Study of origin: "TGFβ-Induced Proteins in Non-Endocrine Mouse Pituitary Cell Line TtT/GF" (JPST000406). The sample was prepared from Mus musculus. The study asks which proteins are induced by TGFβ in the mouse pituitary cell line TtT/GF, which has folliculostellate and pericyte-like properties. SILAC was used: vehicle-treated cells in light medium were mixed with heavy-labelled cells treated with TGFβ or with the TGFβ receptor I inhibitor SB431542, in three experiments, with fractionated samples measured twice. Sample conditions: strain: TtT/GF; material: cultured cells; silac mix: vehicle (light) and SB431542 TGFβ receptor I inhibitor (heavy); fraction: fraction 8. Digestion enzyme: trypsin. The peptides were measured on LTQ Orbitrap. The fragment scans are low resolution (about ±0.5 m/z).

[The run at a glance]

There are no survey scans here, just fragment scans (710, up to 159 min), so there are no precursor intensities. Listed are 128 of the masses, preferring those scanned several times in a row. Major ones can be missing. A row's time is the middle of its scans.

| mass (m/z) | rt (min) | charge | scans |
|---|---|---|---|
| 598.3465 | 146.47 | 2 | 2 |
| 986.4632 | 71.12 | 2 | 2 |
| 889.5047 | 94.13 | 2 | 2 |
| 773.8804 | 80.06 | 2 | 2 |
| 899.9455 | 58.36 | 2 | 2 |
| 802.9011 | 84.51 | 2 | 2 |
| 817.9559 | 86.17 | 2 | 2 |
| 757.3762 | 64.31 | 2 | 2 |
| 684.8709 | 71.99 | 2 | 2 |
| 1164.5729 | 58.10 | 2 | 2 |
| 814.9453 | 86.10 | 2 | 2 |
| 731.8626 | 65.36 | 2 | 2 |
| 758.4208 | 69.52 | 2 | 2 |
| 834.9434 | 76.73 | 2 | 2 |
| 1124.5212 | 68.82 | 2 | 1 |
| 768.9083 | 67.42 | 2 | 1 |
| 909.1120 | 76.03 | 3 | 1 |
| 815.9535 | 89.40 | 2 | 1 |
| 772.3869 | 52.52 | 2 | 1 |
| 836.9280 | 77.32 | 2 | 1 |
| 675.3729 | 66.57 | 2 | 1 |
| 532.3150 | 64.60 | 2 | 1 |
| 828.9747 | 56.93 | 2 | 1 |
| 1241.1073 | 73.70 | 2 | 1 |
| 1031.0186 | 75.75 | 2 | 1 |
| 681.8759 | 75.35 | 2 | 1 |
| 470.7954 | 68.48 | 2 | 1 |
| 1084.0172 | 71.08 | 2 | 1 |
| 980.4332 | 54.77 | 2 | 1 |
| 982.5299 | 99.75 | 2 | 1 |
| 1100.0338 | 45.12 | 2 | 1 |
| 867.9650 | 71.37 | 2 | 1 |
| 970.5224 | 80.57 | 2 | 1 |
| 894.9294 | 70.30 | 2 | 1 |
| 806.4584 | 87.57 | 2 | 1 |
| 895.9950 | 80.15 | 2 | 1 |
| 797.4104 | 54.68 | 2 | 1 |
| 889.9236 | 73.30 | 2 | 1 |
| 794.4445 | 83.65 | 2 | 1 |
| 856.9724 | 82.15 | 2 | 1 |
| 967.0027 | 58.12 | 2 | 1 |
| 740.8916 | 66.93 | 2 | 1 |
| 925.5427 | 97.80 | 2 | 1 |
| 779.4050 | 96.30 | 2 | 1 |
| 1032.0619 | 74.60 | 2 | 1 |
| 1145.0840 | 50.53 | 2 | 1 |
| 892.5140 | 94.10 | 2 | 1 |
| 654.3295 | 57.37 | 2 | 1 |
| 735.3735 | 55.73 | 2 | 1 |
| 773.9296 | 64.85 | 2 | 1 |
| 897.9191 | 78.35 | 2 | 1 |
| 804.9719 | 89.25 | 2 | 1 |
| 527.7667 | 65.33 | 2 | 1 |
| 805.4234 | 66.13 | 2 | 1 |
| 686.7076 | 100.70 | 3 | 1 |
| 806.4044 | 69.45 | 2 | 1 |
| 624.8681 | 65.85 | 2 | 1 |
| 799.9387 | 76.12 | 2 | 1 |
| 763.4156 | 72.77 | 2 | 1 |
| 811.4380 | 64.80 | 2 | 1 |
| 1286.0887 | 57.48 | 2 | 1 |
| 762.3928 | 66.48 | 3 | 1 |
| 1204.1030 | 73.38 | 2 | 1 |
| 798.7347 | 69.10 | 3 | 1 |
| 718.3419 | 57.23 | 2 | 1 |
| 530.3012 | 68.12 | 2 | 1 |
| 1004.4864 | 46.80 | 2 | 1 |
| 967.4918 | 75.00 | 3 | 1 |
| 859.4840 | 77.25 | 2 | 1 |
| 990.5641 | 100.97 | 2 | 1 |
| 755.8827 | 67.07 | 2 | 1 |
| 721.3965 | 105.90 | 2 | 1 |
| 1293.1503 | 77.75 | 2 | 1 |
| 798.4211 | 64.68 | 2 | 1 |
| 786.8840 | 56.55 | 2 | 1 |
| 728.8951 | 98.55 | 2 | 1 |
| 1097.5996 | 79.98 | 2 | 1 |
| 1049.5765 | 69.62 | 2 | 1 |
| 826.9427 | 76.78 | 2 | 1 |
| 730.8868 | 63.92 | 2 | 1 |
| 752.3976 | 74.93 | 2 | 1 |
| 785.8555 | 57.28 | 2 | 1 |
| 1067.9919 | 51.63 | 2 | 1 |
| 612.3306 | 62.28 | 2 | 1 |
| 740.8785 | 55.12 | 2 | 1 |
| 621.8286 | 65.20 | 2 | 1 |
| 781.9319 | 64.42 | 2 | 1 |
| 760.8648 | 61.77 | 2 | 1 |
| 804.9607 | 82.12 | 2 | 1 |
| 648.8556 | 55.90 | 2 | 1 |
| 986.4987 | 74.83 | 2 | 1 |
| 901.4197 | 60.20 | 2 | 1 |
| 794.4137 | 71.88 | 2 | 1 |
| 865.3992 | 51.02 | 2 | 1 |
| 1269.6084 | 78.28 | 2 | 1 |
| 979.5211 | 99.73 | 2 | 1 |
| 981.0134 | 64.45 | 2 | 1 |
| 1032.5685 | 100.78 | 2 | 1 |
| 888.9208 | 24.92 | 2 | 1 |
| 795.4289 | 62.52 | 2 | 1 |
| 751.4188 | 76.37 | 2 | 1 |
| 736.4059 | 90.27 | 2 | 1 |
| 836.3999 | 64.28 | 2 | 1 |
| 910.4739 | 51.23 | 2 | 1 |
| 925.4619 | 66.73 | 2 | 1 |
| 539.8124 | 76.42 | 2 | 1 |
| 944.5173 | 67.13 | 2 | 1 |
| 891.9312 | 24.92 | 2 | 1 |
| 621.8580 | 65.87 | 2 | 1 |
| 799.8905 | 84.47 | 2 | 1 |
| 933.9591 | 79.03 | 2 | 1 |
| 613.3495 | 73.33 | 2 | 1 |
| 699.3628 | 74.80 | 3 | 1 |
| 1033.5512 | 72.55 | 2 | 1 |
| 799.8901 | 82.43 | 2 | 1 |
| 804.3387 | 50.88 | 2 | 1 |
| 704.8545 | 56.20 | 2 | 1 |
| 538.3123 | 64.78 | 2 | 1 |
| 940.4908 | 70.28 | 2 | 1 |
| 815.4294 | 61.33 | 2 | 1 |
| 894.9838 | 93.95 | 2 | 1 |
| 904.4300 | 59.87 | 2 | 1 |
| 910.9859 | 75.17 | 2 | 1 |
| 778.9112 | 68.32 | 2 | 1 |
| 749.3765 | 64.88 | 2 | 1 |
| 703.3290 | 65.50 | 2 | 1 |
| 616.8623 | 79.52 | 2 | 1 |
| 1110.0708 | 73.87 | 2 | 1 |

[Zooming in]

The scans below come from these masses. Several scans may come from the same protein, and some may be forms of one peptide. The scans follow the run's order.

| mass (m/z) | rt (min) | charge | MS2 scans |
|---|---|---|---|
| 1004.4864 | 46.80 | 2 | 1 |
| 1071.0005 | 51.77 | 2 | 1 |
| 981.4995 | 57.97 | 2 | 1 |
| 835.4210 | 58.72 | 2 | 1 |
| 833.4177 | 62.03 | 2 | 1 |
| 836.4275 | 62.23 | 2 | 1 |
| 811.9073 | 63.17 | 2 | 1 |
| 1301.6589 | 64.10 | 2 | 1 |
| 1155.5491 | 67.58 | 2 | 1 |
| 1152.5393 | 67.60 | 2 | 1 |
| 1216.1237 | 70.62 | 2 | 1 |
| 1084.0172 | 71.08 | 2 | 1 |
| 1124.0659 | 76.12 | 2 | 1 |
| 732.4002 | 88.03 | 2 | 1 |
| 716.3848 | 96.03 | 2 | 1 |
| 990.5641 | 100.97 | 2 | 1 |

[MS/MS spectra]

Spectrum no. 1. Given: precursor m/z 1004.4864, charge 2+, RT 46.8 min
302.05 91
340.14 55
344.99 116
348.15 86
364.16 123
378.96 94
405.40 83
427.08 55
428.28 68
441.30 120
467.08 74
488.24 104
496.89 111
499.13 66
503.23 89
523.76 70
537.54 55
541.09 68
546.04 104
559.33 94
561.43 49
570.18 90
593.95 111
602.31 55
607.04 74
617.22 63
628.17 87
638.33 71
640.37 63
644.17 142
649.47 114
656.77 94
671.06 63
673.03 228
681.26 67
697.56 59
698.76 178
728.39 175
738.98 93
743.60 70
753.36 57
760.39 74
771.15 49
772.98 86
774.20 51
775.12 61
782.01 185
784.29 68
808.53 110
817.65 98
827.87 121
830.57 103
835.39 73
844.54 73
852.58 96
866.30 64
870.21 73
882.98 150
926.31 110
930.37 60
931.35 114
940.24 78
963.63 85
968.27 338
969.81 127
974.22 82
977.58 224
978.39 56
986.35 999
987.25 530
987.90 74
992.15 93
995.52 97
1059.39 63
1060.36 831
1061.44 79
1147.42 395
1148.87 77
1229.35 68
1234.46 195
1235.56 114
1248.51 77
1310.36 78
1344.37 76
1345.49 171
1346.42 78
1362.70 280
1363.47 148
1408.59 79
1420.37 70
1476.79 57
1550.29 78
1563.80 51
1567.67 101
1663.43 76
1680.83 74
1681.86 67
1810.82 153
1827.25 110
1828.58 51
Best candidate: ENMASLQSSPQHQELFR[Label:13C(6)] (99%)
Source protein: Very long-chain specific acyl-CoA dehydrogenase, mitochondrial (Acadvl, P50544)
Assigned peaks: {"b4-H2O": 428.28, "y3": 441.30, "y4": 570.18, "b6-H2O": 628.17, "y5-NH3": 681.26, "y13-H2O 2+": 772.98, "y13 2+": 782.01, "y14-H2O 2+": 808.53, "y14 2+": 817.65, "y6": 835.39, "y15 2+": 882.98, "b9-H2O": 930.37, "b9-NH3": 931.35, "y7": 963.63, "precursor-H2O 2+": 995.52, "y8": 1060.36, "y8 isotope": 1061.44, "y9": 1147.42, "y10": 1234.46, "y10 isotope": 1235.56, "b12": 1310.36, "y11": 1362.70, "b14": 1567.67, "b15": 1680.83, "b15 isotope": 1681.86, "b16-NH3": 1810.82}

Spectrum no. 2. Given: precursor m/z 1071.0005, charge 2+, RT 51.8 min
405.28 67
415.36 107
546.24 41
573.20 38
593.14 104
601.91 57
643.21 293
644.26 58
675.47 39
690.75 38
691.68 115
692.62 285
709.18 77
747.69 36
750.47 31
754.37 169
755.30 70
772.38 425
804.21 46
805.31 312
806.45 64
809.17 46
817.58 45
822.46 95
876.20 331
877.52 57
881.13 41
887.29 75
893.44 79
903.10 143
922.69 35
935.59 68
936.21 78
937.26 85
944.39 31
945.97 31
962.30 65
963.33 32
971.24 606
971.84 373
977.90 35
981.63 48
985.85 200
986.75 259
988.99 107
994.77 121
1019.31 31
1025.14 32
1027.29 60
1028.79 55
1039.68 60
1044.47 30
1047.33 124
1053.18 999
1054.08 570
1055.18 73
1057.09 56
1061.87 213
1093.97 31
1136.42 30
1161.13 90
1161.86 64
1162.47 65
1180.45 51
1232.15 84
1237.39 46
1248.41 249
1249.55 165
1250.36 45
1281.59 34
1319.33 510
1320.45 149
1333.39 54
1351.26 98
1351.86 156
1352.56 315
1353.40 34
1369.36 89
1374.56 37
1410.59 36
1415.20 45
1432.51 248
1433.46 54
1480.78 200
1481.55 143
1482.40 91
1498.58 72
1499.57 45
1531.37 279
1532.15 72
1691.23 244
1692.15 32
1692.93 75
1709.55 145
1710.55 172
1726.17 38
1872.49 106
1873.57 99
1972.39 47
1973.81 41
Best candidate: QAHLC[Carbamidomethyl]VLASNC[Carbamidomethyl]DEPMYVK[Label:13C(6)] (99%)
Source protein: Small ribosomal subunit protein eS12 (Rps12, P63323)
Assigned peaks: {"y3": 415.36, "y4": 546.24, "b5-NH3": 593.14, "y5": 643.21, "y5 isotope": 644.26, "b6": 709.18, "y6-H2O": 754.37, "y6": 772.38, "b7-H2O": 804.21, "b7-NH3": 805.31, "b7-NH3 isotope": 806.45, "b7": 822.46, "b8-NH3": 876.20, "y7": 887.29, "b8": 893.44, "y15 2+": 903.10, "y16 2+": 971.24, "b17 2+": 994.77, "y8": 1047.33, "precursor-H2O 2+": 1061.87, "y9": 1161.13, "b11-NH3": 1237.39, "y10": 1248.41, "y10 isotope": 1249.55, "y11": 1319.33, "y11 isotope": 1320.45, "b12-NH3": 1352.56, "b12-NH3 isotope": 1353.40, "b12": 1369.36, "y12": 1432.51, "y12 isotope": 1433.46, "b13": 1498.58, "b13 isotope": 1499.57, "y13": 1531.37, "b15-NH3": 1709.55, "b15-NH3 isotope": 1710.55}

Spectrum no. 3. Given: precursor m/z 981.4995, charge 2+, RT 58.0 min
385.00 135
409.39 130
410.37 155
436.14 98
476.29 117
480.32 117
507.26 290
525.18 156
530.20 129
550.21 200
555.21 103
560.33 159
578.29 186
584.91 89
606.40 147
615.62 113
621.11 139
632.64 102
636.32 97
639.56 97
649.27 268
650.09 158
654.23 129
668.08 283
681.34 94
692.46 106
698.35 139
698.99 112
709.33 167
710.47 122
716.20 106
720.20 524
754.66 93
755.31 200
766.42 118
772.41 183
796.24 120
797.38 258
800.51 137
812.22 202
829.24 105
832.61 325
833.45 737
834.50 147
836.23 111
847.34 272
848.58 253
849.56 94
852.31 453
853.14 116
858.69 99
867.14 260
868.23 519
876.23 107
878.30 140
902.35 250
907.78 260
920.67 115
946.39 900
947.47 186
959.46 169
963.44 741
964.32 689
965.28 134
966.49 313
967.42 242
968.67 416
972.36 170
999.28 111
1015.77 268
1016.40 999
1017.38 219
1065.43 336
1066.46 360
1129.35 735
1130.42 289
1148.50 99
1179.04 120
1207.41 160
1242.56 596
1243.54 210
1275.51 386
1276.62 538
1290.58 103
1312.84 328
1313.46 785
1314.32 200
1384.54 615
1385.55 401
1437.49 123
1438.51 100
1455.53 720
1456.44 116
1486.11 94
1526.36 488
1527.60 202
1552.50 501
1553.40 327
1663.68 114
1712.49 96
Best candidate: VQAHAAAALINFTEDC[Carbamidomethyl]PK[Label:13C(6)] (99%)
Source protein: Importin-5 (Ipo5, Q8BKC5)
Assigned peaks: {"b4": 436.14, "y4": 525.18, "a6": 550.21, "a7": 621.11, "b7": 649.27, "y5": 654.23, "b8": 720.20, "y15 2+": 832.61, "y16 2+": 868.23, "y7": 902.35, "b10": 946.39, "b10 isotope": 947.47, "precursor-H2O 2+": 972.36, "y8-NH3": 999.28, "y8": 1016.40, "y8 isotope": 1017.38, "y9": 1129.35, "y9 isotope": 1130.42, "b12": 1207.41, "y10": 1242.56, "y10 isotope": 1243.54, "b13-H2O": 1290.58, "y11": 1313.46, "y11 isotope": 1314.32, "y12": 1384.54, "y12 isotope": 1385.55, "b14": 1437.49, "y13": 1455.53, "y13 isotope": 1456.44, "b15": 1552.50, "b15 isotope": 1553.40, "y15": 1663.68}

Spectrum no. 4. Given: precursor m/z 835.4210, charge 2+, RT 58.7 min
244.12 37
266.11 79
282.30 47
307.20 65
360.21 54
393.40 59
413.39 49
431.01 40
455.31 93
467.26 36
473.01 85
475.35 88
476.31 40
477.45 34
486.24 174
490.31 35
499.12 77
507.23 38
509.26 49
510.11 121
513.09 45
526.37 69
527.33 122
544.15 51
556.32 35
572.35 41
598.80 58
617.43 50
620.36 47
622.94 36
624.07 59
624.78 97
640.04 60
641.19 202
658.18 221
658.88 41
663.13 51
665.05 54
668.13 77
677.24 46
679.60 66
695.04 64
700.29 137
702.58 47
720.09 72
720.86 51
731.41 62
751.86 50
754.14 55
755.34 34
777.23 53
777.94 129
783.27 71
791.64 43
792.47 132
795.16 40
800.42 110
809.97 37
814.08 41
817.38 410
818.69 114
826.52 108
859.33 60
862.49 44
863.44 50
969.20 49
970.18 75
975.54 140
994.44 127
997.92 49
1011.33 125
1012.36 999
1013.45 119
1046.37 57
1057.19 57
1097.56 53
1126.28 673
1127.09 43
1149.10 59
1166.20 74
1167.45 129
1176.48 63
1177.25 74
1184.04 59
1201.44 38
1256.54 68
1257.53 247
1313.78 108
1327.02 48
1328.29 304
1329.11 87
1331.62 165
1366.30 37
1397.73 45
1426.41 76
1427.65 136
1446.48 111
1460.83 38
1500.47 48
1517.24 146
Best candidate: NQVAMNPTNTIFDAK[Label:13C(6)] (99%)
Source protein: Heat shock-related 70 kDa protein 2 (Hspa2, P17156)
Assigned peaks: {"y4": 486.24, "b5": 544.15, "b6-H2O": 640.04, "b6-NH3": 641.19, "b6": 658.18, "y6": 700.29, "precursor-H2O 2+": 826.52, "b9": 970.18, "y9-H2O": 994.44, "y9": 1012.36, "y9 isotope": 1013.45, "y10": 1126.28, "y10 isotope": 1127.09, "b11-NH3": 1167.45, "y11": 1257.53, "y12": 1328.29, "y12 isotope": 1329.11, "b12": 1331.62, "y13": 1427.65, "b13": 1446.48, "b14-NH3": 1500.47}

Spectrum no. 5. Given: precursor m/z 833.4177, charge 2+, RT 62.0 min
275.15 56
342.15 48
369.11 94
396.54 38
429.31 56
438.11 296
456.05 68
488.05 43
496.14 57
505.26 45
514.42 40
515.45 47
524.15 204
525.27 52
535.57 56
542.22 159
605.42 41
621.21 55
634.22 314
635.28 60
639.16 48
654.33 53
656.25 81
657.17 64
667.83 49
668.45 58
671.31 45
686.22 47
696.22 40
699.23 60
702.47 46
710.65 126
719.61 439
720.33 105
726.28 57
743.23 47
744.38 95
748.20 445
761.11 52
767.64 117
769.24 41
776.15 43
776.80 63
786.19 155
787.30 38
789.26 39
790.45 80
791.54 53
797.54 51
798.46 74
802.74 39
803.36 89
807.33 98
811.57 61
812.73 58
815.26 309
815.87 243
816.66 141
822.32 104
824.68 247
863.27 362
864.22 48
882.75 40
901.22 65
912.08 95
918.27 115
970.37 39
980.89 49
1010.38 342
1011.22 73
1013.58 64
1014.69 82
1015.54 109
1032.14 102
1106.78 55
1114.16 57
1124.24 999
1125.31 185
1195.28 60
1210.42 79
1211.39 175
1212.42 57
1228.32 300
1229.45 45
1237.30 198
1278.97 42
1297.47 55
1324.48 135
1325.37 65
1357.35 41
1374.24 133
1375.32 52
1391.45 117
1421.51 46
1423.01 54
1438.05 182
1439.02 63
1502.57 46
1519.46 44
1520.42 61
Best candidate: NINSINFDNPVYQK (99%)
Source protein: Low-density lipoprotein receptor (Ldlr, P35951)
Assigned peaks: {"y2": 275.15, "b3": 342.15, "y3": 438.11, "b5-H2O": 524.15, "b5-H2O isotope": 525.27, "b5": 542.22, "y5": 634.22, "y5 isotope": 635.28, "b6-NH3": 639.16, "b6": 656.25, "y12-H2O 2+": 710.65, "y12 2+": 719.61, "y6": 748.20, "b7-NH3": 786.19, "b7-NH3 isotope": 787.30, "b7": 803.36, "y7": 863.27, "y7 isotope": 864.22, "b8-NH3": 901.22, "b8": 918.27, "y8": 1010.38, "y8 isotope": 1011.22, "y9": 1124.24, "y9 isotope": 1125.31, "b11-H2O": 1210.42, "b11-NH3": 1211.39, "b11-NH3 isotope": 1212.42, "b11": 1228.32, "b11 isotope": 1229.45, "y11": 1324.48, "y11 isotope": 1325.37, "b12": 1391.45, "y12-NH3": 1421.51, "b13-NH3": 1502.57, "b13": 1519.46}

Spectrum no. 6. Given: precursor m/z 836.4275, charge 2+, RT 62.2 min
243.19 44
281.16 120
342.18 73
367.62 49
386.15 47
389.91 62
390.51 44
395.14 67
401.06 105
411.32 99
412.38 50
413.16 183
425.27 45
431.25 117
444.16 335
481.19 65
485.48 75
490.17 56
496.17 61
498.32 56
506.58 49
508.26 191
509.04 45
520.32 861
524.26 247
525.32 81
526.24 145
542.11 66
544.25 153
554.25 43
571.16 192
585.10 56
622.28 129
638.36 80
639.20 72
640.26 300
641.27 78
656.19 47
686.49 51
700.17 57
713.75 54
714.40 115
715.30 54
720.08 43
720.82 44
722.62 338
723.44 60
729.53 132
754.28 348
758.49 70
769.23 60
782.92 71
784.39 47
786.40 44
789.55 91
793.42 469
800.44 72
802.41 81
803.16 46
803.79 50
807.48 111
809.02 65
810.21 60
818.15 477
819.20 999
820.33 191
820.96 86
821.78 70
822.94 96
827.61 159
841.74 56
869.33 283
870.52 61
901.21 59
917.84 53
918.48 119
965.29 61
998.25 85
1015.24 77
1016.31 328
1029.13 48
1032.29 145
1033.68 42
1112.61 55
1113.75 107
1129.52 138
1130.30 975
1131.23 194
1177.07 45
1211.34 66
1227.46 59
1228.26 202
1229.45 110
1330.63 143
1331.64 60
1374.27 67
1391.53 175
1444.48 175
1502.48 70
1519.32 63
Against scan 5, this peptide measures about 6.02 Da heavier. Shared peaks include scan 5's b3, b5, b6, b7, b8, b11 and b12. Shifted by that mass: scan 5's y2 to 281.16, y3 to 444.16, y5 to 640.26, y6 to 754.28, y7 to 869.33.
Best candidate: NINSINFDNPVYQK[Label:13C(6)] (99%)
Source protein: Low-density lipoprotein receptor (Ldlr, P35951)
Assigned peaks: {"y2": 281.16, "b3": 342.18, "a4": 401.06, "y3": 444.16, "b5-H2O": 524.26, "b5-H2O isotope": 525.32, "y4-NH3": 526.24, "b5": 542.11, "y5-H2O or y10 2+": 622.28, "b6-H2O": 638.36, "y5": 640.26, "y5 isotope": 641.27, "b6": 656.19, "y12 2+": 722.62, "y6": 754.28, "b7-NH3": 786.40, "b7": 803.16, "precursor-H2O 2+": 827.61, "y7": 869.33, "y7 isotope": 870.52, "b8-NH3": 901.21, "b8": 918.48, "b9-NH3": 1015.24, "y8": 1016.31, "b9": 1032.29, "b10": 1129.52, "y9": 1130.30, "y9 isotope": 1131.23, "b11-NH3": 1211.34, "b11": 1228.26, "b11 isotope": 1229.45, "y11": 1330.63, "y11 isotope": 1331.64, "b12": 1391.53, "y12": 1444.48, "b13-NH3": 1502.48}

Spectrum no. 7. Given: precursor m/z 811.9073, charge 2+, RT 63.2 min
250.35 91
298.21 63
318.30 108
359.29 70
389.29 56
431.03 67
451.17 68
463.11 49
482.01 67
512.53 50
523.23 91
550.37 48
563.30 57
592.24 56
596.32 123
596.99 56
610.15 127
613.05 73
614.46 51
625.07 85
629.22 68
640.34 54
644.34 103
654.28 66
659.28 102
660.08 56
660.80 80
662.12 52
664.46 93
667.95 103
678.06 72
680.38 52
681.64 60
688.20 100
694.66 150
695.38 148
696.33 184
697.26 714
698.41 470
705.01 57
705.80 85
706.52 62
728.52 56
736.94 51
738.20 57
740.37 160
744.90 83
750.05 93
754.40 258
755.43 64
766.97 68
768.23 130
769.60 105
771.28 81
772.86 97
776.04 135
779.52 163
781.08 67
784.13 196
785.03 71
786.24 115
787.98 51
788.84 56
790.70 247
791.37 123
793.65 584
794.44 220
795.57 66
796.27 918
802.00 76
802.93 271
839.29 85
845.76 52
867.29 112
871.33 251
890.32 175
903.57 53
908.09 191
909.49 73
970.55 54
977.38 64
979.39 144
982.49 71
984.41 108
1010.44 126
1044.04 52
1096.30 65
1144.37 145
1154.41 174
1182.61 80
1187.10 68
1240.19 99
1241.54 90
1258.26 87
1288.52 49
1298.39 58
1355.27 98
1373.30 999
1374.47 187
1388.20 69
Best candidate: FSFSGSTLVSSSADPK[Label:13C(6)] (99%)
Source protein: Neutral alpha-glucosidase AB (Ganab, Q8BHN3)
Assigned peaks: {"b4-H2O": 451.17, "y5": 523.23, "y6-H2O": 592.24, "y6": 610.15, "b6": 613.05, "y14 2+": 694.66, "y7": 697.26, "y15 2+": 738.20, "y8": 796.27, "precursor-H2O 2+": 802.93, "y9": 909.49, "y10": 1010.44, "y12": 1154.41, "y13": 1241.54, "b14": 1373.30, "b14 isotope": 1374.47}

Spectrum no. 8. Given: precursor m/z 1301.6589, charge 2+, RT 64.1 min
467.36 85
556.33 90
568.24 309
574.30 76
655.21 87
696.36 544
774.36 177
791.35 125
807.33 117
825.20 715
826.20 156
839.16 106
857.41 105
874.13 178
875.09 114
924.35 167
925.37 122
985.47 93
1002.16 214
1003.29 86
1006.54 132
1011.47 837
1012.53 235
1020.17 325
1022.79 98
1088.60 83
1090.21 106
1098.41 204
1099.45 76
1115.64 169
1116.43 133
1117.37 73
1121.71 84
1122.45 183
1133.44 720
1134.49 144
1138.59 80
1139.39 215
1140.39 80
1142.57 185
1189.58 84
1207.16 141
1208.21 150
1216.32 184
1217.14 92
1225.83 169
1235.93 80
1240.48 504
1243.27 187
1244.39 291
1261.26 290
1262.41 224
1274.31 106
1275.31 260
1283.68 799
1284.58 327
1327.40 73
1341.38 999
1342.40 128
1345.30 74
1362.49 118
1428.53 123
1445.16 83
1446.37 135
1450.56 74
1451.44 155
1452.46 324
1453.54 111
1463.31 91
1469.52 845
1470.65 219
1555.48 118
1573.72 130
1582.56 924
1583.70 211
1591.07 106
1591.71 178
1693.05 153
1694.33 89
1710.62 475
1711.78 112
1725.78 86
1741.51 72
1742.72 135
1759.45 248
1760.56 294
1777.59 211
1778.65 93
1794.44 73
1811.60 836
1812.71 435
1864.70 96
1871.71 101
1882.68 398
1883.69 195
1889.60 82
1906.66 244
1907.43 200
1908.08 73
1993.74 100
Best candidate: NGFSSVQATQLQTTQSVEGATGSAVK[Label:13C(6)] (99%)
Source protein: Ubiquitin-associated protein 2-like (Ubap2l, Q80X50)
Assigned peaks: {"y6": 568.24, "y8": 696.36, "y9": 825.20, "y9 isotope": 826.20, "b9-H2O": 874.13, "y10": 924.35, "y10 isotope": 925.37, "b10-H2O": 1002.16, "y11": 1011.47, "y11 isotope": 1012.53, "b10": 1020.17, "b11": 1133.44, "b11 isotope": 1134.49, "y12": 1139.39, "y12 isotope": 1140.39, "y23 2+": 1142.57, "y13": 1240.48, "b12-H2O": 1243.27, "b12-NH3 or y25 2+": 1244.39, "b12": 1261.26, "b12 isotope": 1262.41, "y14": 1341.38, "y14 isotope": 1342.40, "b13-NH3": 1345.30, "b13": 1362.49, "b14-NH3": 1446.37, "y15-H2O": 1451.44, "b14": 1463.31, "y15": 1469.52, "y15 isotope": 1470.65, "y16": 1582.56, "y16 isotope": 1583.70, "b15": 1591.71, "y17": 1710.62, "y17 isotope": 1711.78, "b17-NH3": 1760.56, "b17": 1777.59, "b17 isotope": 1778.65, "y18-NH3": 1794.44, "y18": 1811.60, "y18 isotope": 1812.71, "y19-H2O": 1864.70, "y19": 1882.68, "y19 isotope": 1883.69, "b18-NH3": 1889.60, "b18": 1906.66, "y20-NH3": 1993.74}

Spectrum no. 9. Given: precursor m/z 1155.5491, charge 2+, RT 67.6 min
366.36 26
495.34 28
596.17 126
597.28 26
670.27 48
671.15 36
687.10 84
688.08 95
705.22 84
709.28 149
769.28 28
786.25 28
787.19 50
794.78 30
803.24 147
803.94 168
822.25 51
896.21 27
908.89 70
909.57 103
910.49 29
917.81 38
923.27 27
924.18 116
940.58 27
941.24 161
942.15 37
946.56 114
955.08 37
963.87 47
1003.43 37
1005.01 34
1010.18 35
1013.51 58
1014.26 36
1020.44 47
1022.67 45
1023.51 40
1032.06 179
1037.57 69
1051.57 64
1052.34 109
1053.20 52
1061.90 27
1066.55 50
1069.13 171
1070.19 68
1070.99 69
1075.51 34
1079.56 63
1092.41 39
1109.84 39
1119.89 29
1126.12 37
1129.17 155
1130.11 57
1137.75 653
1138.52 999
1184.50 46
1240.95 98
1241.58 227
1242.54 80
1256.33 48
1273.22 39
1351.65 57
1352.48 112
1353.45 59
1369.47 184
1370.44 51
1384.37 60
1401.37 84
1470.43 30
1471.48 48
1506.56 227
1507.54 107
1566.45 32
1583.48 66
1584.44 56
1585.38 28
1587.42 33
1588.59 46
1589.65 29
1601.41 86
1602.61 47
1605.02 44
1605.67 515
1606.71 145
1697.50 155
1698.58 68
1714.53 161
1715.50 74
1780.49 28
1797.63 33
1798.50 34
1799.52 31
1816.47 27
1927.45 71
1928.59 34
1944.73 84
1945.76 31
Best candidate: C[Carbamidomethyl]SGNGGGDVHQGFQSLLTEVNK[Label:13C(6)] (99%)
Source protein: Serpin B6 (Serpinb6, Q60854)
Assigned peaks: {"y5": 596.17, "y5 isotope": 597.28, "b8-H2O": 687.10, "b8-NH3": 688.08, "b8": 705.22, "y6": 709.28, "b9-H2O": 786.25, "b9-NH3": 787.19, "y14 2+": 803.24, "b9": 803.94, "y7": 822.25, "y8": 909.57, "y8 isotope": 910.49, "y17 2+": 917.81, "b10-H2O": 923.27, "b10-NH3": 924.18, "b10": 941.24, "b10 isotope": 942.15, "y18 2+": 946.56, "y19 2+": 1003.43, "y9-NH3": 1020.44, "y20 2+": 1032.06, "y9": 1037.57, "b11-NH3": 1052.34, "b11-NH3 isotope": 1053.20, "b11": 1069.13, "b11 isotope": 1070.19, "y21 2+": 1075.51, "b12": 1126.12, "y10": 1184.50, "y11": 1241.58, "y11 isotope": 1242.54, "b13-NH3": 1256.33, "b13": 1273.22, "y12-H2O": 1351.65, "y12-NH3": 1352.48, "y12-NH3 isotope": 1353.45, "y12": 1369.47, "y12 isotope": 1370.44, "b14-NH3": 1384.37, "b14": 1401.37, "b15-H2O": 1470.43, "b15-NH3": 1471.48, "y13": 1506.56, "y13 isotope": 1507.54, "b16-H2O": 1583.48, "y14-NH3": 1588.59, "y14-NH3 isotope": 1589.65, "b16": 1601.41, "y14": 1605.67, "y14 isotope": 1606.71, "b17-NH3": 1697.50, "b17-NH3 isotope": 1698.58, "b17": 1714.53, "b17 isotope": 1715.50, "b18-H2O": 1797.63, "b19": 1944.73, "b19 isotope": 1945.76}

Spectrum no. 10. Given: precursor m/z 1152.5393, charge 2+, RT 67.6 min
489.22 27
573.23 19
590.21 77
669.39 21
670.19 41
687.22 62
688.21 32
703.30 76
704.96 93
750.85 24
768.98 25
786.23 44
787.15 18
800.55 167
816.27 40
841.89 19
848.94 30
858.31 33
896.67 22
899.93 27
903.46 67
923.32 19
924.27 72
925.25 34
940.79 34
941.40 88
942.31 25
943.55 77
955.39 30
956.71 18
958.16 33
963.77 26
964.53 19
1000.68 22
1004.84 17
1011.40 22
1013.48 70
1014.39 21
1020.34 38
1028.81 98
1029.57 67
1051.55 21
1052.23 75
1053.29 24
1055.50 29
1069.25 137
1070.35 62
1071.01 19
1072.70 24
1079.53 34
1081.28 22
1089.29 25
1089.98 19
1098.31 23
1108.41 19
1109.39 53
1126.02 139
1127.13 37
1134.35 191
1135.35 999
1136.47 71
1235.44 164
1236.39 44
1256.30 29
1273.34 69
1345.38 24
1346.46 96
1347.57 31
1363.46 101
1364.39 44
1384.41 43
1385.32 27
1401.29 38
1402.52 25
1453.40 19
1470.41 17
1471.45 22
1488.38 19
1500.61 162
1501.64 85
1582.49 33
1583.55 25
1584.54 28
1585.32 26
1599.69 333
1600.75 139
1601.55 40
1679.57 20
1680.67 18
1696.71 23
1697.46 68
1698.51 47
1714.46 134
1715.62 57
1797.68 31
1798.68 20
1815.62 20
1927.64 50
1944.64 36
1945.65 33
Against scan 9, this peptide measures about 6.02 Da lighter. The peaks in common include that scan's b8, b10, b11, b12, b13, b14, b17 and b19. Shifted by that mass: that scan's y6 to 703.30, y7 to 816.27, y8 to 903.46, y11 to 1235.44, y12 to 1363.46.
Best candidate: C[Carbamidomethyl]SGNGGGDVHQGFQSLLTEVNK (99%)
Source protein: Serpin B6 (Serpinb6, Q60854)
Assigned peaks: {"y4": 489.22, "y6": 703.30, "b8": 704.96, "y13 2+": 750.85, "b9-H2O": 786.23, "y14 2+": 800.55, "y7": 816.27, "y8": 903.46, "b10-NH3": 924.27, "b10-NH3 isotope": 925.25, "b10": 941.40, "b10 isotope": 942.31, "y20 2+": 1028.81, "b11-NH3": 1052.23, "b11-NH3 isotope": 1053.29, "b11": 1069.25, "b11 isotope": 1070.35, "a12": 1098.31, "b12-NH3": 1109.39, "b12": 1126.02, "b12 isotope": 1127.13, "y11": 1235.44, "y11 isotope": 1236.39, "b13-NH3": 1256.30, "b13": 1273.34, "y12-NH3": 1346.46, "y12-NH3 isotope": 1347.57, "y12": 1363.46, "y12 isotope": 1364.39, "b14-NH3": 1384.41, "b14-NH3 isotope": 1385.32, "b14": 1401.29, "b15-H2O": 1470.41, "b15-NH3": 1471.45, "b15": 1488.38, "y13": 1500.61, "y13 isotope": 1501.64, "b16-NH3": 1584.54, "y14": 1599.69, "y14 isotope": 1600.75, "b17": 1714.46, "b17 isotope": 1715.62, "b18-H2O": 1797.68, "b18": 1815.62, "b19-NH3": 1927.64, "b19": 1944.64, "b19 isotope": 1945.65}

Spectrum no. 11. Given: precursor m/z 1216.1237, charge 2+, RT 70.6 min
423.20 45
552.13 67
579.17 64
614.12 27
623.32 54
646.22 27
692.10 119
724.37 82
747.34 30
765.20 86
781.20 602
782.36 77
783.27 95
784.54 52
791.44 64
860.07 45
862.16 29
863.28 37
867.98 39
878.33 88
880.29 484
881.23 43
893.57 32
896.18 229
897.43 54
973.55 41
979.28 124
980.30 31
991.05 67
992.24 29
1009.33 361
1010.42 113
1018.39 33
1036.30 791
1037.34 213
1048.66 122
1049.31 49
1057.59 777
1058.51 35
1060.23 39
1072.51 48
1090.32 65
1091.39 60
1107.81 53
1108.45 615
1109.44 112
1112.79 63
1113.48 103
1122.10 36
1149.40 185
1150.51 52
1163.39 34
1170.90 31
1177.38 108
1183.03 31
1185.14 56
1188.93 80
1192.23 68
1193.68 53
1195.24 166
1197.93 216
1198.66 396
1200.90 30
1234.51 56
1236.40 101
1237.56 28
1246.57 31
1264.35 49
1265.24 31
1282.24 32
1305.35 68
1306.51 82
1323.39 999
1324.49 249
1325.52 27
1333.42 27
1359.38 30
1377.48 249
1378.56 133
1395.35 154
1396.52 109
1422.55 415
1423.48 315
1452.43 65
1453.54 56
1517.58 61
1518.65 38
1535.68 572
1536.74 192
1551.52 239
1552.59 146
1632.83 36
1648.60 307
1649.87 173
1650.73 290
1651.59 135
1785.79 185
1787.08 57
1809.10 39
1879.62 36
Best candidate: STEPC[Carbamidomethyl]AHLLVSSIGVVGTAEQNR[Label:13C(6)] (99%)
Source protein: glutathione transferase (Gm20441, G3UYJ7)
Assigned peaks: {"y3": 423.20, "y4": 552.13, "y5": 623.32, "b6": 646.22, "y6": 724.37, "b7-H2O": 765.20, "y7": 781.20, "y7 isotope": 782.36, "b7": 783.27, "y8-H2O": 862.16, "y8-NH3": 863.28, "b8-H2O": 878.33, "y8": 880.29, "y8 isotope": 881.23, "b8": 896.18, "y9": 979.28, "y9 isotope": 980.30, "b9": 1009.33, "b9 isotope": 1010.42, "y10-H2O": 1018.39, "y10": 1036.30, "y10 isotope": 1037.34, "y20 2+": 1057.59, "b10-H2O": 1090.32, "b10": 1108.45, "b10 isotope": 1109.44, "y21 2+": 1122.10, "y11": 1149.40, "y11 isotope": 1150.51, "b11-H2O": 1177.38, "b11": 1195.24, "y12": 1236.40, "y12 isotope": 1237.56, "b12-H2O": 1264.35, "b12-H2O isotope": 1265.24, "b12": 1282.24, "y13-H2O": 1305.35, "y13-NH3": 1306.51, "y13": 1323.39, "y13 isotope": 1324.49, "b13-H2O": 1377.48, "b13-H2O isotope": 1378.56, "b13": 1395.35, "b13 isotope": 1396.52, "y14": 1422.55, "y14 isotope": 1423.48, "b14": 1452.43, "b14 isotope": 1453.54, "y15-H2O": 1517.58, "y15": 1535.68, "y15 isotope": 1536.74, "b15": 1551.52, "b15 isotope": 1552.59, "y16": 1648.60, "b16": 1650.73, "b16 isotope": 1651.59, "y17": 1785.79, "b19": 1879.62}

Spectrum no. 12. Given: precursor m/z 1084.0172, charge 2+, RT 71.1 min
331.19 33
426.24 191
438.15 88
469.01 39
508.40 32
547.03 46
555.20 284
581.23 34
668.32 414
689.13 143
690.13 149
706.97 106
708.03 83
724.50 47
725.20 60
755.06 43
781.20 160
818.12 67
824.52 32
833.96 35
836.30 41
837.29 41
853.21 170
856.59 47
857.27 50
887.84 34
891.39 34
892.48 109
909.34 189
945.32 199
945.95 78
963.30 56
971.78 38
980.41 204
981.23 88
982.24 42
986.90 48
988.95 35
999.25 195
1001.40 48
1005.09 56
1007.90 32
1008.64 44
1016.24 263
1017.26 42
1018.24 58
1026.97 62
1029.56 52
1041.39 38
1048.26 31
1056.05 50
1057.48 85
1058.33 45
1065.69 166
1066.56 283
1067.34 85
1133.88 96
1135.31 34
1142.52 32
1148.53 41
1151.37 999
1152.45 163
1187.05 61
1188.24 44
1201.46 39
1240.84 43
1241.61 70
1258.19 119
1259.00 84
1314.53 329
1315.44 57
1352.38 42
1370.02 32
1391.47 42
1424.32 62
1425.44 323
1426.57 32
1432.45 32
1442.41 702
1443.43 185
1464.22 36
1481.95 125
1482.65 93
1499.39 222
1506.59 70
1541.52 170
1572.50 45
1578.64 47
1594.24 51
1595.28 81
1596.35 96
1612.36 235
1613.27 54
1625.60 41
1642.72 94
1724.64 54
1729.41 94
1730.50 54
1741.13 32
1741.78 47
Best candidate: NYC[Carbamidomethyl]STVQYGNAQIIEC[Carbamidomethyl]LK[Label:13C(6)] (99%)
Source protein: Golgi apparatus protein 1 (Glg1, Q61543)
Assigned peaks: {"y3": 426.24, "b3": 438.15, "y4": 555.20, "y5": 668.32, "b6-H2O": 706.97, "b6": 725.20, "y6": 781.20, "b7-NH3": 836.30, "b7": 853.21, "y7-H2O": 891.39, "y7": 909.34, "y16 2+": 945.32, "y8-NH3": 963.30, "y8": 980.41, "y8 isotope": 981.23, "b8-NH3": 999.25, "b8": 1016.24, "b8 isotope": 1017.26, "y17 2+": 1026.97, "y10": 1151.37, "y10 isotope": 1152.45, "b11": 1258.19, "b11 isotope": 1259.00, "y11": 1314.53, "y11 isotope": 1315.44, "y12": 1442.41, "y12 isotope": 1443.43, "b13": 1499.39, "y13": 1541.52, "b14": 1612.36, "b14 isotope": 1613.27, "y14-NH3": 1625.60, "y14": 1642.72, "b15-NH3": 1724.64, "b15": 1741.78}

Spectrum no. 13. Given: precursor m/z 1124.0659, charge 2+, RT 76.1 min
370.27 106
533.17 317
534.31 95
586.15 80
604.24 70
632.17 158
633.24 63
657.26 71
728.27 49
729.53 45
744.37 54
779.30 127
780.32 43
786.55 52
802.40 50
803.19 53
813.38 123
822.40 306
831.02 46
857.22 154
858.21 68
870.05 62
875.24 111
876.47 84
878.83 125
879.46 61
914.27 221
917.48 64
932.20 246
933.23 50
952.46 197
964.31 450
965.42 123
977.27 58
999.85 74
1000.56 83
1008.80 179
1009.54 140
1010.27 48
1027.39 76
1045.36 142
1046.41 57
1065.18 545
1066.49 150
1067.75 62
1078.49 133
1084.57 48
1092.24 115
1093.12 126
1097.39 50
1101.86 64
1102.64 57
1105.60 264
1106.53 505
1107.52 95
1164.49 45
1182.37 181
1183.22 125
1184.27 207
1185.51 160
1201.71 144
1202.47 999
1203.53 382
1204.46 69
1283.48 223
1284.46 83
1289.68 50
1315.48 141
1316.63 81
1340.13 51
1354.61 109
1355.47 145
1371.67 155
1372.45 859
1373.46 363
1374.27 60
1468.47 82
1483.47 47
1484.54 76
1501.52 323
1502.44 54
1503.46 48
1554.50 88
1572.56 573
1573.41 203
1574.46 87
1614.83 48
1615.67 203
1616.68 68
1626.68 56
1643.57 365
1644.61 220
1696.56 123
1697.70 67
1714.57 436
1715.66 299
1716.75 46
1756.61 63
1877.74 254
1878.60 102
Best candidate: TELFIAAEGIHTGQFVYC[Carbamidomethyl]GK[Label:13C(6)] (99%)
Source protein: Large ribosomal subunit protein uL2 (Rpl8, P62918)
Assigned peaks: {"y4": 533.17, "y4 isotope": 534.31, "b5-H2O": 586.15, "b5": 604.24, "y5": 632.17, "y5 isotope": 633.24, "b6-H2O": 657.26, "b7-H2O": 728.27, "y6": 779.30, "y6 isotope": 780.32, "y15-H2O 2+": 813.38, "y15 2+": 822.40, "b8-H2O": 857.22, "b8-H2O isotope": 858.21, "b8": 875.24, "y16 2+": 878.83, "b9-H2O": 914.27, "b9": 932.20, "b9 isotope": 933.23, "y17 2+": 952.46, "y8": 964.31, "y8 isotope": 965.42, "y18-H2O 2+": 999.85, "y18 2+": 1008.80, "b10-H2O": 1027.39, "b10": 1045.36, "b10 isotope": 1046.41, "y9": 1065.18, "b11-H2O": 1164.49, "b11": 1182.37, "b11 isotope": 1183.22, "y10": 1202.47, "y10 isotope": 1203.53, "b12": 1283.48, "b12 isotope": 1284.46, "y11": 1315.48, "y11 isotope": 1316.63, "y12-NH3": 1355.47, "y12": 1372.45, "y12 isotope": 1373.46, "b14": 1468.47, "y13-H2O": 1483.47, "y13-NH3": 1484.54, "y13": 1501.52, "y13 isotope": 1502.44, "y14-H2O": 1554.50, "y14": 1572.56, "y14 isotope": 1573.41, "b15": 1615.67, "b15 isotope": 1616.68, "y15-NH3": 1626.68, "y15": 1643.57, "y15 isotope": 1644.61, "b16": 1714.57, "b16 isotope": 1715.66, "y16": 1756.61, "b17": 1877.74, "b17 isotope": 1878.60}

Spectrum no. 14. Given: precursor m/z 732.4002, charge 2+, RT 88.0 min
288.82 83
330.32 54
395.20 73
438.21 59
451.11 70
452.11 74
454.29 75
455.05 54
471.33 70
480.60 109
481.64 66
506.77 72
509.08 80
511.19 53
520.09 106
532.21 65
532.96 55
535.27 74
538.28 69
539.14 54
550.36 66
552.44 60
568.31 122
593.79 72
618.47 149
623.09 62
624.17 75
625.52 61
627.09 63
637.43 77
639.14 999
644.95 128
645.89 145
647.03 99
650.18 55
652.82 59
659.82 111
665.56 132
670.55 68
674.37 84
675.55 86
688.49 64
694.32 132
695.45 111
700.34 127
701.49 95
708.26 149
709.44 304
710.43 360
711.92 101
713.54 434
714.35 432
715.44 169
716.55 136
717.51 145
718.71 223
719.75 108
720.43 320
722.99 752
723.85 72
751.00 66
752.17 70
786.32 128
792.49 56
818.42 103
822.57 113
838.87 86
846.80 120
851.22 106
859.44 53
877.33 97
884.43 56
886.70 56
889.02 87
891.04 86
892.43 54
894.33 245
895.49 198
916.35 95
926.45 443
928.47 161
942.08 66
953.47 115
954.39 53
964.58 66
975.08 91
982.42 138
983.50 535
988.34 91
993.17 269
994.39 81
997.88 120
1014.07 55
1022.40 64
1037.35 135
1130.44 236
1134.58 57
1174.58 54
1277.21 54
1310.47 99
Best candidate: SVFFGPDFITVTK[Label:13C(6)] (99%)
Source protein: NFU1 iron-sulfur cluster scaffold homolog, mitochondrial (Nfu1, Q9QZ23)
Assigned peaks: {"y4": 454.29, "b5-H2O": 520.09, "b5": 538.28, "y5-NH3": 550.36, "y11 2+": 639.14, "y6": 714.35, "y6 isotope": 715.44, "precursor-H2O 2+": 722.99, "y8": 926.45, "y9": 983.50, "y10": 1130.44}

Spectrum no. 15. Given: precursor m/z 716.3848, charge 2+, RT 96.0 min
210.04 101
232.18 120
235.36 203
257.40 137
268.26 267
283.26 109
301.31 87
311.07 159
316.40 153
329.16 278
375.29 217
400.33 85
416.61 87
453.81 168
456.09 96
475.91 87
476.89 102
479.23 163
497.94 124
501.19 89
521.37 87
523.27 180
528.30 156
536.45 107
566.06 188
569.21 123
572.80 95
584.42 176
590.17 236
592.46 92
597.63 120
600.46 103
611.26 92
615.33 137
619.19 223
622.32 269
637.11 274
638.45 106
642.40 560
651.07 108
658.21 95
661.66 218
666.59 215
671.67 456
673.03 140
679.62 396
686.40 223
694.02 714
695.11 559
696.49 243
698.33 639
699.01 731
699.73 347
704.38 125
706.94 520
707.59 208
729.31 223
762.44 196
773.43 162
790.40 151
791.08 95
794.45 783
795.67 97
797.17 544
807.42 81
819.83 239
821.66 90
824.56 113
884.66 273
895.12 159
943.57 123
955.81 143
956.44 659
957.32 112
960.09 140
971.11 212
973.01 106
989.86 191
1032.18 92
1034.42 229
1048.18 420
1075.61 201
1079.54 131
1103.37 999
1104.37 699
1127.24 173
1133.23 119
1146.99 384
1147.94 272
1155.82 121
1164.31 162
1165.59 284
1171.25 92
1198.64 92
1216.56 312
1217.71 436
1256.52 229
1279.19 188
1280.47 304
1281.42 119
Best candidate: NTLFNLSNFLDK[Label:13C(6)] (99%)
Source protein: Phosphatidylinositol-binding clathrin assembly protein (Picalm, Q7M6Y3) (or a close relative)
Assigned peaks: {"b3-H2O": 311.07, "b3": 329.16, "y4": 528.30, "b5": 590.17, "y5": 642.40, "precursor-H2O 2+": 707.59, "y6": 729.31, "b7": 790.40, "y8": 956.44, "y8 isotope": 957.32, "b9-NH3": 1034.42, "y9": 1103.37, "y9 isotope": 1104.37, "y10-H2O": 1198.64, "y10": 1216.56}

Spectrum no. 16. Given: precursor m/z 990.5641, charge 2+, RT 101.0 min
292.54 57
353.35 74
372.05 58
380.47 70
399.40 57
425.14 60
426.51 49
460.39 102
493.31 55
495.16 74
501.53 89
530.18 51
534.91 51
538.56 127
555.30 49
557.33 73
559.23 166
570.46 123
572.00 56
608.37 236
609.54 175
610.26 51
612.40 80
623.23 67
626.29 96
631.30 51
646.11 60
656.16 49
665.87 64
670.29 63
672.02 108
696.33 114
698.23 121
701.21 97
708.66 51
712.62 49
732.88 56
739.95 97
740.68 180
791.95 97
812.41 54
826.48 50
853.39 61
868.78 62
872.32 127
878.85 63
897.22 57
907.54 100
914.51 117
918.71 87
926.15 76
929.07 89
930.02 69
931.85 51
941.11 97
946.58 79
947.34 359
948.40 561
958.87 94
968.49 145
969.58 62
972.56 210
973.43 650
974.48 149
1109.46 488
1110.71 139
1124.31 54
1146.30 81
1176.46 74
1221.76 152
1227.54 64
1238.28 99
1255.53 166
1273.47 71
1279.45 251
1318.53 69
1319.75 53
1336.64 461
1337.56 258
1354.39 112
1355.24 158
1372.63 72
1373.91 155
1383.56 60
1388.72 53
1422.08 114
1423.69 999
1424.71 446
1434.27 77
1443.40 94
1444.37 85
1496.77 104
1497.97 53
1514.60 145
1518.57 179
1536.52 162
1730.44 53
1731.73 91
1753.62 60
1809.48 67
Best candidate: IGC[Carbamidomethyl]LLSGGLDSSLVAASLLK[Label:13C(6)] (99%)
Source protein: Asparagine synthetase [glutamine-hydrolyzing] (Asns, Q61024)
Assigned peaks: {"y11 2+": 555.30, "y6": 608.37, "b6-H2O": 626.29, "b7": 701.21, "b9-H2O": 853.39, "y9": 907.54, "y11": 1109.46, "b13-H2O": 1255.53, "b13": 1273.47, "y13": 1279.45, "y14-H2O": 1318.53, "y14": 1336.64, "y14 isotope": 1337.56, "b14": 1372.63, "y15": 1423.69, "y15 isotope": 1424.71, "b16": 1514.60}

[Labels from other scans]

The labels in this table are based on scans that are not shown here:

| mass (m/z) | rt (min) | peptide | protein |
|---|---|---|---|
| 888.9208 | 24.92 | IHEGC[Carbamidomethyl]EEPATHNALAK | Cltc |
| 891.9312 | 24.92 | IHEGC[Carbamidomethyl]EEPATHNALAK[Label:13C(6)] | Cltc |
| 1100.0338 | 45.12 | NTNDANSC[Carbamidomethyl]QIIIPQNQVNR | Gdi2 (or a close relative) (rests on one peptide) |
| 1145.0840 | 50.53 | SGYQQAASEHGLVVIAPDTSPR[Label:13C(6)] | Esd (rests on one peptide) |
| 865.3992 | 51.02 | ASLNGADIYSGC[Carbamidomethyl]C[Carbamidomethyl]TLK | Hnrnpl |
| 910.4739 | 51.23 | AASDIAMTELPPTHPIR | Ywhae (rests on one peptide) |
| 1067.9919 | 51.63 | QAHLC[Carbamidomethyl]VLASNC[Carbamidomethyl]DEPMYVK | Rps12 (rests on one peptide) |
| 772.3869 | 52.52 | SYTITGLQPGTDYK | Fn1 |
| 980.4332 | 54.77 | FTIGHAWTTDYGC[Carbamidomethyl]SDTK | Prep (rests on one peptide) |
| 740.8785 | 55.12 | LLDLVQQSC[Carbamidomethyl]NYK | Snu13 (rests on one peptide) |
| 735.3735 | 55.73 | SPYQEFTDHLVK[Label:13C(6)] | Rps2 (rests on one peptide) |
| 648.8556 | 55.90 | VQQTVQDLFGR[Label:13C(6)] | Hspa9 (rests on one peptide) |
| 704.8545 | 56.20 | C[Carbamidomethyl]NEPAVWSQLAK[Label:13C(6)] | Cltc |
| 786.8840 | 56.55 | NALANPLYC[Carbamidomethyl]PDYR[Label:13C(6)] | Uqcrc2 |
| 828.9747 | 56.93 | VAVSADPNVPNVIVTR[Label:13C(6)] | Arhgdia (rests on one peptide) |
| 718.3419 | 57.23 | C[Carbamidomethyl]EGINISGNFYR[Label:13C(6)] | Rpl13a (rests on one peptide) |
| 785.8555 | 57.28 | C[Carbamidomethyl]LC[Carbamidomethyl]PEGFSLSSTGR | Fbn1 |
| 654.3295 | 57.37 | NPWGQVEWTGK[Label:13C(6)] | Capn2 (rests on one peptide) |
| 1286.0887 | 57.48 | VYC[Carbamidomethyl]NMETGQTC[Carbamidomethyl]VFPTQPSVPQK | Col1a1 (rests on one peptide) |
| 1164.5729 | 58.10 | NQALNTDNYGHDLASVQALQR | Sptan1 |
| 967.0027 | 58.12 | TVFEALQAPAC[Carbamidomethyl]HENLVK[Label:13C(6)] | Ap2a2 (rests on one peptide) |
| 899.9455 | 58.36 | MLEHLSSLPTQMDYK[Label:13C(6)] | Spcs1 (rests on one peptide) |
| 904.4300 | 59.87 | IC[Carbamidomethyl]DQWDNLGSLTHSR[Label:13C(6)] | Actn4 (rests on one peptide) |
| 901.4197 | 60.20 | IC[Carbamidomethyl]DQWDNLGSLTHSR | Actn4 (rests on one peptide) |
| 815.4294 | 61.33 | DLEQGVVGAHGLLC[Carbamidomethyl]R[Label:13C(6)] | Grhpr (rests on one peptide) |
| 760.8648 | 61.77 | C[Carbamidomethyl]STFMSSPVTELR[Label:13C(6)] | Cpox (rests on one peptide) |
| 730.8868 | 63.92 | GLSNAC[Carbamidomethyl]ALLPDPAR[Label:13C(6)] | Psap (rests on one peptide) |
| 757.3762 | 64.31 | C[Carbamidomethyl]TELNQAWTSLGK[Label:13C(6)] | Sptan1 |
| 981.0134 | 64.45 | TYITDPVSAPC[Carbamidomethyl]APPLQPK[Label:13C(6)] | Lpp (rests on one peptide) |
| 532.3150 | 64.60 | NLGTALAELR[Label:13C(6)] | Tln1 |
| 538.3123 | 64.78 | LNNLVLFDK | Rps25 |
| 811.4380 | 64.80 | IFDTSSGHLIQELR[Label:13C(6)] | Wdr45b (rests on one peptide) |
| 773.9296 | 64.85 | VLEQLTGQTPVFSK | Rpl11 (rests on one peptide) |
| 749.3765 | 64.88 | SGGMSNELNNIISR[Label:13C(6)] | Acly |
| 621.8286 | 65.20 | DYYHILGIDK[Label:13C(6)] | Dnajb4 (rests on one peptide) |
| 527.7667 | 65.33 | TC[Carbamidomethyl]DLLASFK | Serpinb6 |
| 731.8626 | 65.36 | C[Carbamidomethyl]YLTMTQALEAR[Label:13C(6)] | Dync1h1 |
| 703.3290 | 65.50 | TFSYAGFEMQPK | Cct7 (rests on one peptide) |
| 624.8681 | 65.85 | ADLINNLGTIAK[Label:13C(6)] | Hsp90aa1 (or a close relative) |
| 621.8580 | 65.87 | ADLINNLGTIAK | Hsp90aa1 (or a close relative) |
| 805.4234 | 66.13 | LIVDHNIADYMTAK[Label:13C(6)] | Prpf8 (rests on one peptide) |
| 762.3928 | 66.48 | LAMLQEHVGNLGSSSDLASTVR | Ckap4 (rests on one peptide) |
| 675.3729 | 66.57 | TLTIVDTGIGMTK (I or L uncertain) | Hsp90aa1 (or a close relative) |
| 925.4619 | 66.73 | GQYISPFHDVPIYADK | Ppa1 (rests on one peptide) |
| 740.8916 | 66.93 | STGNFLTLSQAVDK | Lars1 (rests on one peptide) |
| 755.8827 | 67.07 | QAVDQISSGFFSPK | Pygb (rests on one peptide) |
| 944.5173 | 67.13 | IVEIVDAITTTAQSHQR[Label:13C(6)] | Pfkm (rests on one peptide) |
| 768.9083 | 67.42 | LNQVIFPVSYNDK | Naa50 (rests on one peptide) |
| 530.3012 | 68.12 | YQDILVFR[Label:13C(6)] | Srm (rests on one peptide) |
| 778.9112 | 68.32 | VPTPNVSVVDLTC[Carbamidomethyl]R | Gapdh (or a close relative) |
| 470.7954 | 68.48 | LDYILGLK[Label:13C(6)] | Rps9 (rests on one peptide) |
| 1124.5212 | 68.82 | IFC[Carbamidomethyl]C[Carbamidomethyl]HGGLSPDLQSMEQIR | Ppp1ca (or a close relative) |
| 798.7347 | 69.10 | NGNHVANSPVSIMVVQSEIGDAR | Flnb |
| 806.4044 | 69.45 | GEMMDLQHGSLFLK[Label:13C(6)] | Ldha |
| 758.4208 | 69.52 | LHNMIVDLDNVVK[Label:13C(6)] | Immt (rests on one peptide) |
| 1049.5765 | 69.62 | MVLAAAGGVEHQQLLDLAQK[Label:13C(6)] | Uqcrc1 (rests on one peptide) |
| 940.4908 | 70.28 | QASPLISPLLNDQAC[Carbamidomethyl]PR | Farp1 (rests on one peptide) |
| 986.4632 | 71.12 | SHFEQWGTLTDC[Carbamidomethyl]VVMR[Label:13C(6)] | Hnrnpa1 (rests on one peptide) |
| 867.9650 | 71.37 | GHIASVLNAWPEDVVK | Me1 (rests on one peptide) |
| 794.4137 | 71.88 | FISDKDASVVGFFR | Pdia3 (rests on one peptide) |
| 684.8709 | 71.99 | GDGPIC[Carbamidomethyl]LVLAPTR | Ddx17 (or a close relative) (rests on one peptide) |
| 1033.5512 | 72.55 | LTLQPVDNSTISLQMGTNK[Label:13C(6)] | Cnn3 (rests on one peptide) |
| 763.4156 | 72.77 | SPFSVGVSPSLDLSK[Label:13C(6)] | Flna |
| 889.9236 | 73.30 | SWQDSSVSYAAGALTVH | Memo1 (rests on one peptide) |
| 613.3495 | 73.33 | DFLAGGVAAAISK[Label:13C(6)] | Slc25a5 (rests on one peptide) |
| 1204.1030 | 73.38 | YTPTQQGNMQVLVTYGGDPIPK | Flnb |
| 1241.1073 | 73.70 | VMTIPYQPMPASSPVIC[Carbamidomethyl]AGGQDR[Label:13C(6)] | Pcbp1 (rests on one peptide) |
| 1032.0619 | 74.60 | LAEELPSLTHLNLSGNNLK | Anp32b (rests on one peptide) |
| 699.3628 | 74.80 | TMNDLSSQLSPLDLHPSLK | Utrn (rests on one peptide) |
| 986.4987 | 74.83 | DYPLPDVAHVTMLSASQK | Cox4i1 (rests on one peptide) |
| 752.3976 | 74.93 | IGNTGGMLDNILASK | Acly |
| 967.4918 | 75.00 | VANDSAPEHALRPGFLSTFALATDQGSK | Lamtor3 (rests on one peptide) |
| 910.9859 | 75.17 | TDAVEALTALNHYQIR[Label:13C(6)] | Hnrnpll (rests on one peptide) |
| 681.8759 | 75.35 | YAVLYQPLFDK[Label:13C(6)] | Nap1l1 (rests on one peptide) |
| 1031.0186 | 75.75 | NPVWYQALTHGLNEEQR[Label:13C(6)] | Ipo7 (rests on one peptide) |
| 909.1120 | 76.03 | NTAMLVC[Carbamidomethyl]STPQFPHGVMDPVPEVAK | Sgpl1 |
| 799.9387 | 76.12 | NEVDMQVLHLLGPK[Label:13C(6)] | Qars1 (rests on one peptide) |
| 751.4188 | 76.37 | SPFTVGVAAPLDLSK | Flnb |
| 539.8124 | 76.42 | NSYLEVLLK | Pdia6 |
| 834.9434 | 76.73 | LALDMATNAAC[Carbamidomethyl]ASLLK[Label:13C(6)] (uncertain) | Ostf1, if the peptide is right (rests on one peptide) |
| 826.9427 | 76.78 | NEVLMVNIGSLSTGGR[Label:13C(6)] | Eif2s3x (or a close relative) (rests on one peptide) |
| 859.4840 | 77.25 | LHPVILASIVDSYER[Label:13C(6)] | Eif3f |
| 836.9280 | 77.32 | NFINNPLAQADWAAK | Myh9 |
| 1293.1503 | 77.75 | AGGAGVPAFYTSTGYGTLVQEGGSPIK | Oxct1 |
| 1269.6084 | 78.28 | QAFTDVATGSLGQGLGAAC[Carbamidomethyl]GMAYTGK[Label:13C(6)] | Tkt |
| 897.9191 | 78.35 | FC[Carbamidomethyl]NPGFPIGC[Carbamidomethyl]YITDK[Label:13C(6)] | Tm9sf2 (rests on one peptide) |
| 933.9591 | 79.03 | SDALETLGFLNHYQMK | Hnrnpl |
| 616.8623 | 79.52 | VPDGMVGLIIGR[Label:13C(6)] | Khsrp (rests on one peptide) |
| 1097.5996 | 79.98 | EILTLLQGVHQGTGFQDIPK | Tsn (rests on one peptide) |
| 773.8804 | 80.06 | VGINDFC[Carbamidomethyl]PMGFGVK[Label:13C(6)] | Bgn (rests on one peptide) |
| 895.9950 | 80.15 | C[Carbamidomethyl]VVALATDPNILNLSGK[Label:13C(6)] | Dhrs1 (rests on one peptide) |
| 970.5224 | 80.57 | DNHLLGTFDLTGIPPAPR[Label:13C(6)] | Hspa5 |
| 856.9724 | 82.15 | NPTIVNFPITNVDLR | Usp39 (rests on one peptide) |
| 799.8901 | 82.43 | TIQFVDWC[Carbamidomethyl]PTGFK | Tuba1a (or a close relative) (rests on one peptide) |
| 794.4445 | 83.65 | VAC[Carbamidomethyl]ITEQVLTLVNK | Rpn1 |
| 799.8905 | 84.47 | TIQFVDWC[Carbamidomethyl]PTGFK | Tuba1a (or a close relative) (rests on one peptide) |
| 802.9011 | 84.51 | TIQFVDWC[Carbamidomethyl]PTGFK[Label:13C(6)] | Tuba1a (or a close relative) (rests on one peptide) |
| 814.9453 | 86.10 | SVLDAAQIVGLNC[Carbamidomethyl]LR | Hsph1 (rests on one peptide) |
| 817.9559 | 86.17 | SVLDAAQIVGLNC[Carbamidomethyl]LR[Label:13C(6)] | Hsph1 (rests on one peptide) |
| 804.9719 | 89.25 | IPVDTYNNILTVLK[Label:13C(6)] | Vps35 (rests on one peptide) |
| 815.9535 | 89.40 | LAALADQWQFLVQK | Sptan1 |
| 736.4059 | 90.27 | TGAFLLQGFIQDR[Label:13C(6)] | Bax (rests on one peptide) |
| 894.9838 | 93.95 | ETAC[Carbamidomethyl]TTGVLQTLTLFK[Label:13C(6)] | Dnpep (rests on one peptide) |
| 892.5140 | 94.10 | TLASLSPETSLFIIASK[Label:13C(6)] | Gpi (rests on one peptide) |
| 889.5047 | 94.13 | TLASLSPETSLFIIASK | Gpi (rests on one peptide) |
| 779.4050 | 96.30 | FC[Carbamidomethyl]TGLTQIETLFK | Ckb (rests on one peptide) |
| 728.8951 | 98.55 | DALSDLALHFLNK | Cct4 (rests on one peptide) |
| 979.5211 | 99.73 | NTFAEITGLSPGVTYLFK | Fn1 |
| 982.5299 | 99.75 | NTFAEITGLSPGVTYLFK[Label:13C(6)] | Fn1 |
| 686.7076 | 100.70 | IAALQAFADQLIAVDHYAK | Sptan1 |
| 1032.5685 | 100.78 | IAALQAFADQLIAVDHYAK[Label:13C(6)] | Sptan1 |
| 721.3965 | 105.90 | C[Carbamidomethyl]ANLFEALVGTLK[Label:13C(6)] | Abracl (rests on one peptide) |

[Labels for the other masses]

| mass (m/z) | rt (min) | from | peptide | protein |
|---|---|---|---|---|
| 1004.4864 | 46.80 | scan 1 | ENMASLQSSPQHQELFR[Label:13C(6)] | Acadvl |
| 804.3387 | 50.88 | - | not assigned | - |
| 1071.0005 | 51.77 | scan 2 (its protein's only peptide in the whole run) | QAHLC[Carbamidomethyl]VLASNC[Carbamidomethyl]DEPMYVK[Label:13C(6)] | Rps12 (rests on one peptide) |
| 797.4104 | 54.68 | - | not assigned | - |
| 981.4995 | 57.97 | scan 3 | VQAHAAAALINFTEDC[Carbamidomethyl]PK[Label:13C(6)] | Ipo5 |
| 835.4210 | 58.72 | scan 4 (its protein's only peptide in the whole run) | NQVAMNPTNTIFDAK[Label:13C(6)] | Hspa2 (rests on one peptide) |
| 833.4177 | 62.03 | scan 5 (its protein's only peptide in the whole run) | NINSINFDNPVYQK | Ldlr (rests on one peptide) |
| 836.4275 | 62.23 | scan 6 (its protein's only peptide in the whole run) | NINSINFDNPVYQK[Label:13C(6)] | Ldlr (rests on one peptide) |
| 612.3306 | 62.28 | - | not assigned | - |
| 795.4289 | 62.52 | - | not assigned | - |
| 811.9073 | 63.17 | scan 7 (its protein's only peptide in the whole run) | FSFSGSTLVSSSADPK[Label:13C(6)] | Ganab (rests on one peptide) |
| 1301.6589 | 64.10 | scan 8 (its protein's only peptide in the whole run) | NGFSSVQATQLQTTQSVEGATGSAVK[Label:13C(6)] | Ubap2l (rests on one peptide) |
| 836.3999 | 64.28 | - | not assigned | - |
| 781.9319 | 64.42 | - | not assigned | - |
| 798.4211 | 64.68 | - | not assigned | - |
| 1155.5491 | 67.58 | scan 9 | C[Carbamidomethyl]SGNGGGDVHQGFQSLLTEVNK[Label:13C(6)] | Serpinb6 |
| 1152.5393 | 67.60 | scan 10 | C[Carbamidomethyl]SGNGGGDVHQGFQSLLTEVNK | Serpinb6 |
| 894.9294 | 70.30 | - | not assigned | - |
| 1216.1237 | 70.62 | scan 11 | STEPC[Carbamidomethyl]AHLLVSSIGVVGTAEQNR[Label:13C(6)] | glutathione transferase (G3UYJ7) |
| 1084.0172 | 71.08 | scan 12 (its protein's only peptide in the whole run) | NYC[Carbamidomethyl]STVQYGNAQIIEC[Carbamidomethyl]LK[Label:13C(6)] | Glg1 (rests on one peptide) |
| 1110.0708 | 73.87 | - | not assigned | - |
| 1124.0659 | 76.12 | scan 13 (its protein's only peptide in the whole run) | TELFIAAEGIHTGQFVYC[Carbamidomethyl]GK[Label:13C(6)] | Rpl8 (rests on one peptide) |
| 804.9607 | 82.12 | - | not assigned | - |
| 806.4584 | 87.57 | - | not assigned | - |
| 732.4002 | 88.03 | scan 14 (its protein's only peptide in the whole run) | SVFFGPDFITVTK[Label:13C(6)] | Nfu1 (rests on one peptide) |
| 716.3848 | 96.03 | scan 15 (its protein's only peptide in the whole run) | NTLFNLSNFLDK[Label:13C(6)] | Picalm (or a close relative) (rests on one peptide) |
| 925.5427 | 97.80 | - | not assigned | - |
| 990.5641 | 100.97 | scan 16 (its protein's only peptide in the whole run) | IGC[Carbamidomethyl]LLSGGLDSSLVAASLLK[Label:13C(6)] | Asns (rests on one peptide) |
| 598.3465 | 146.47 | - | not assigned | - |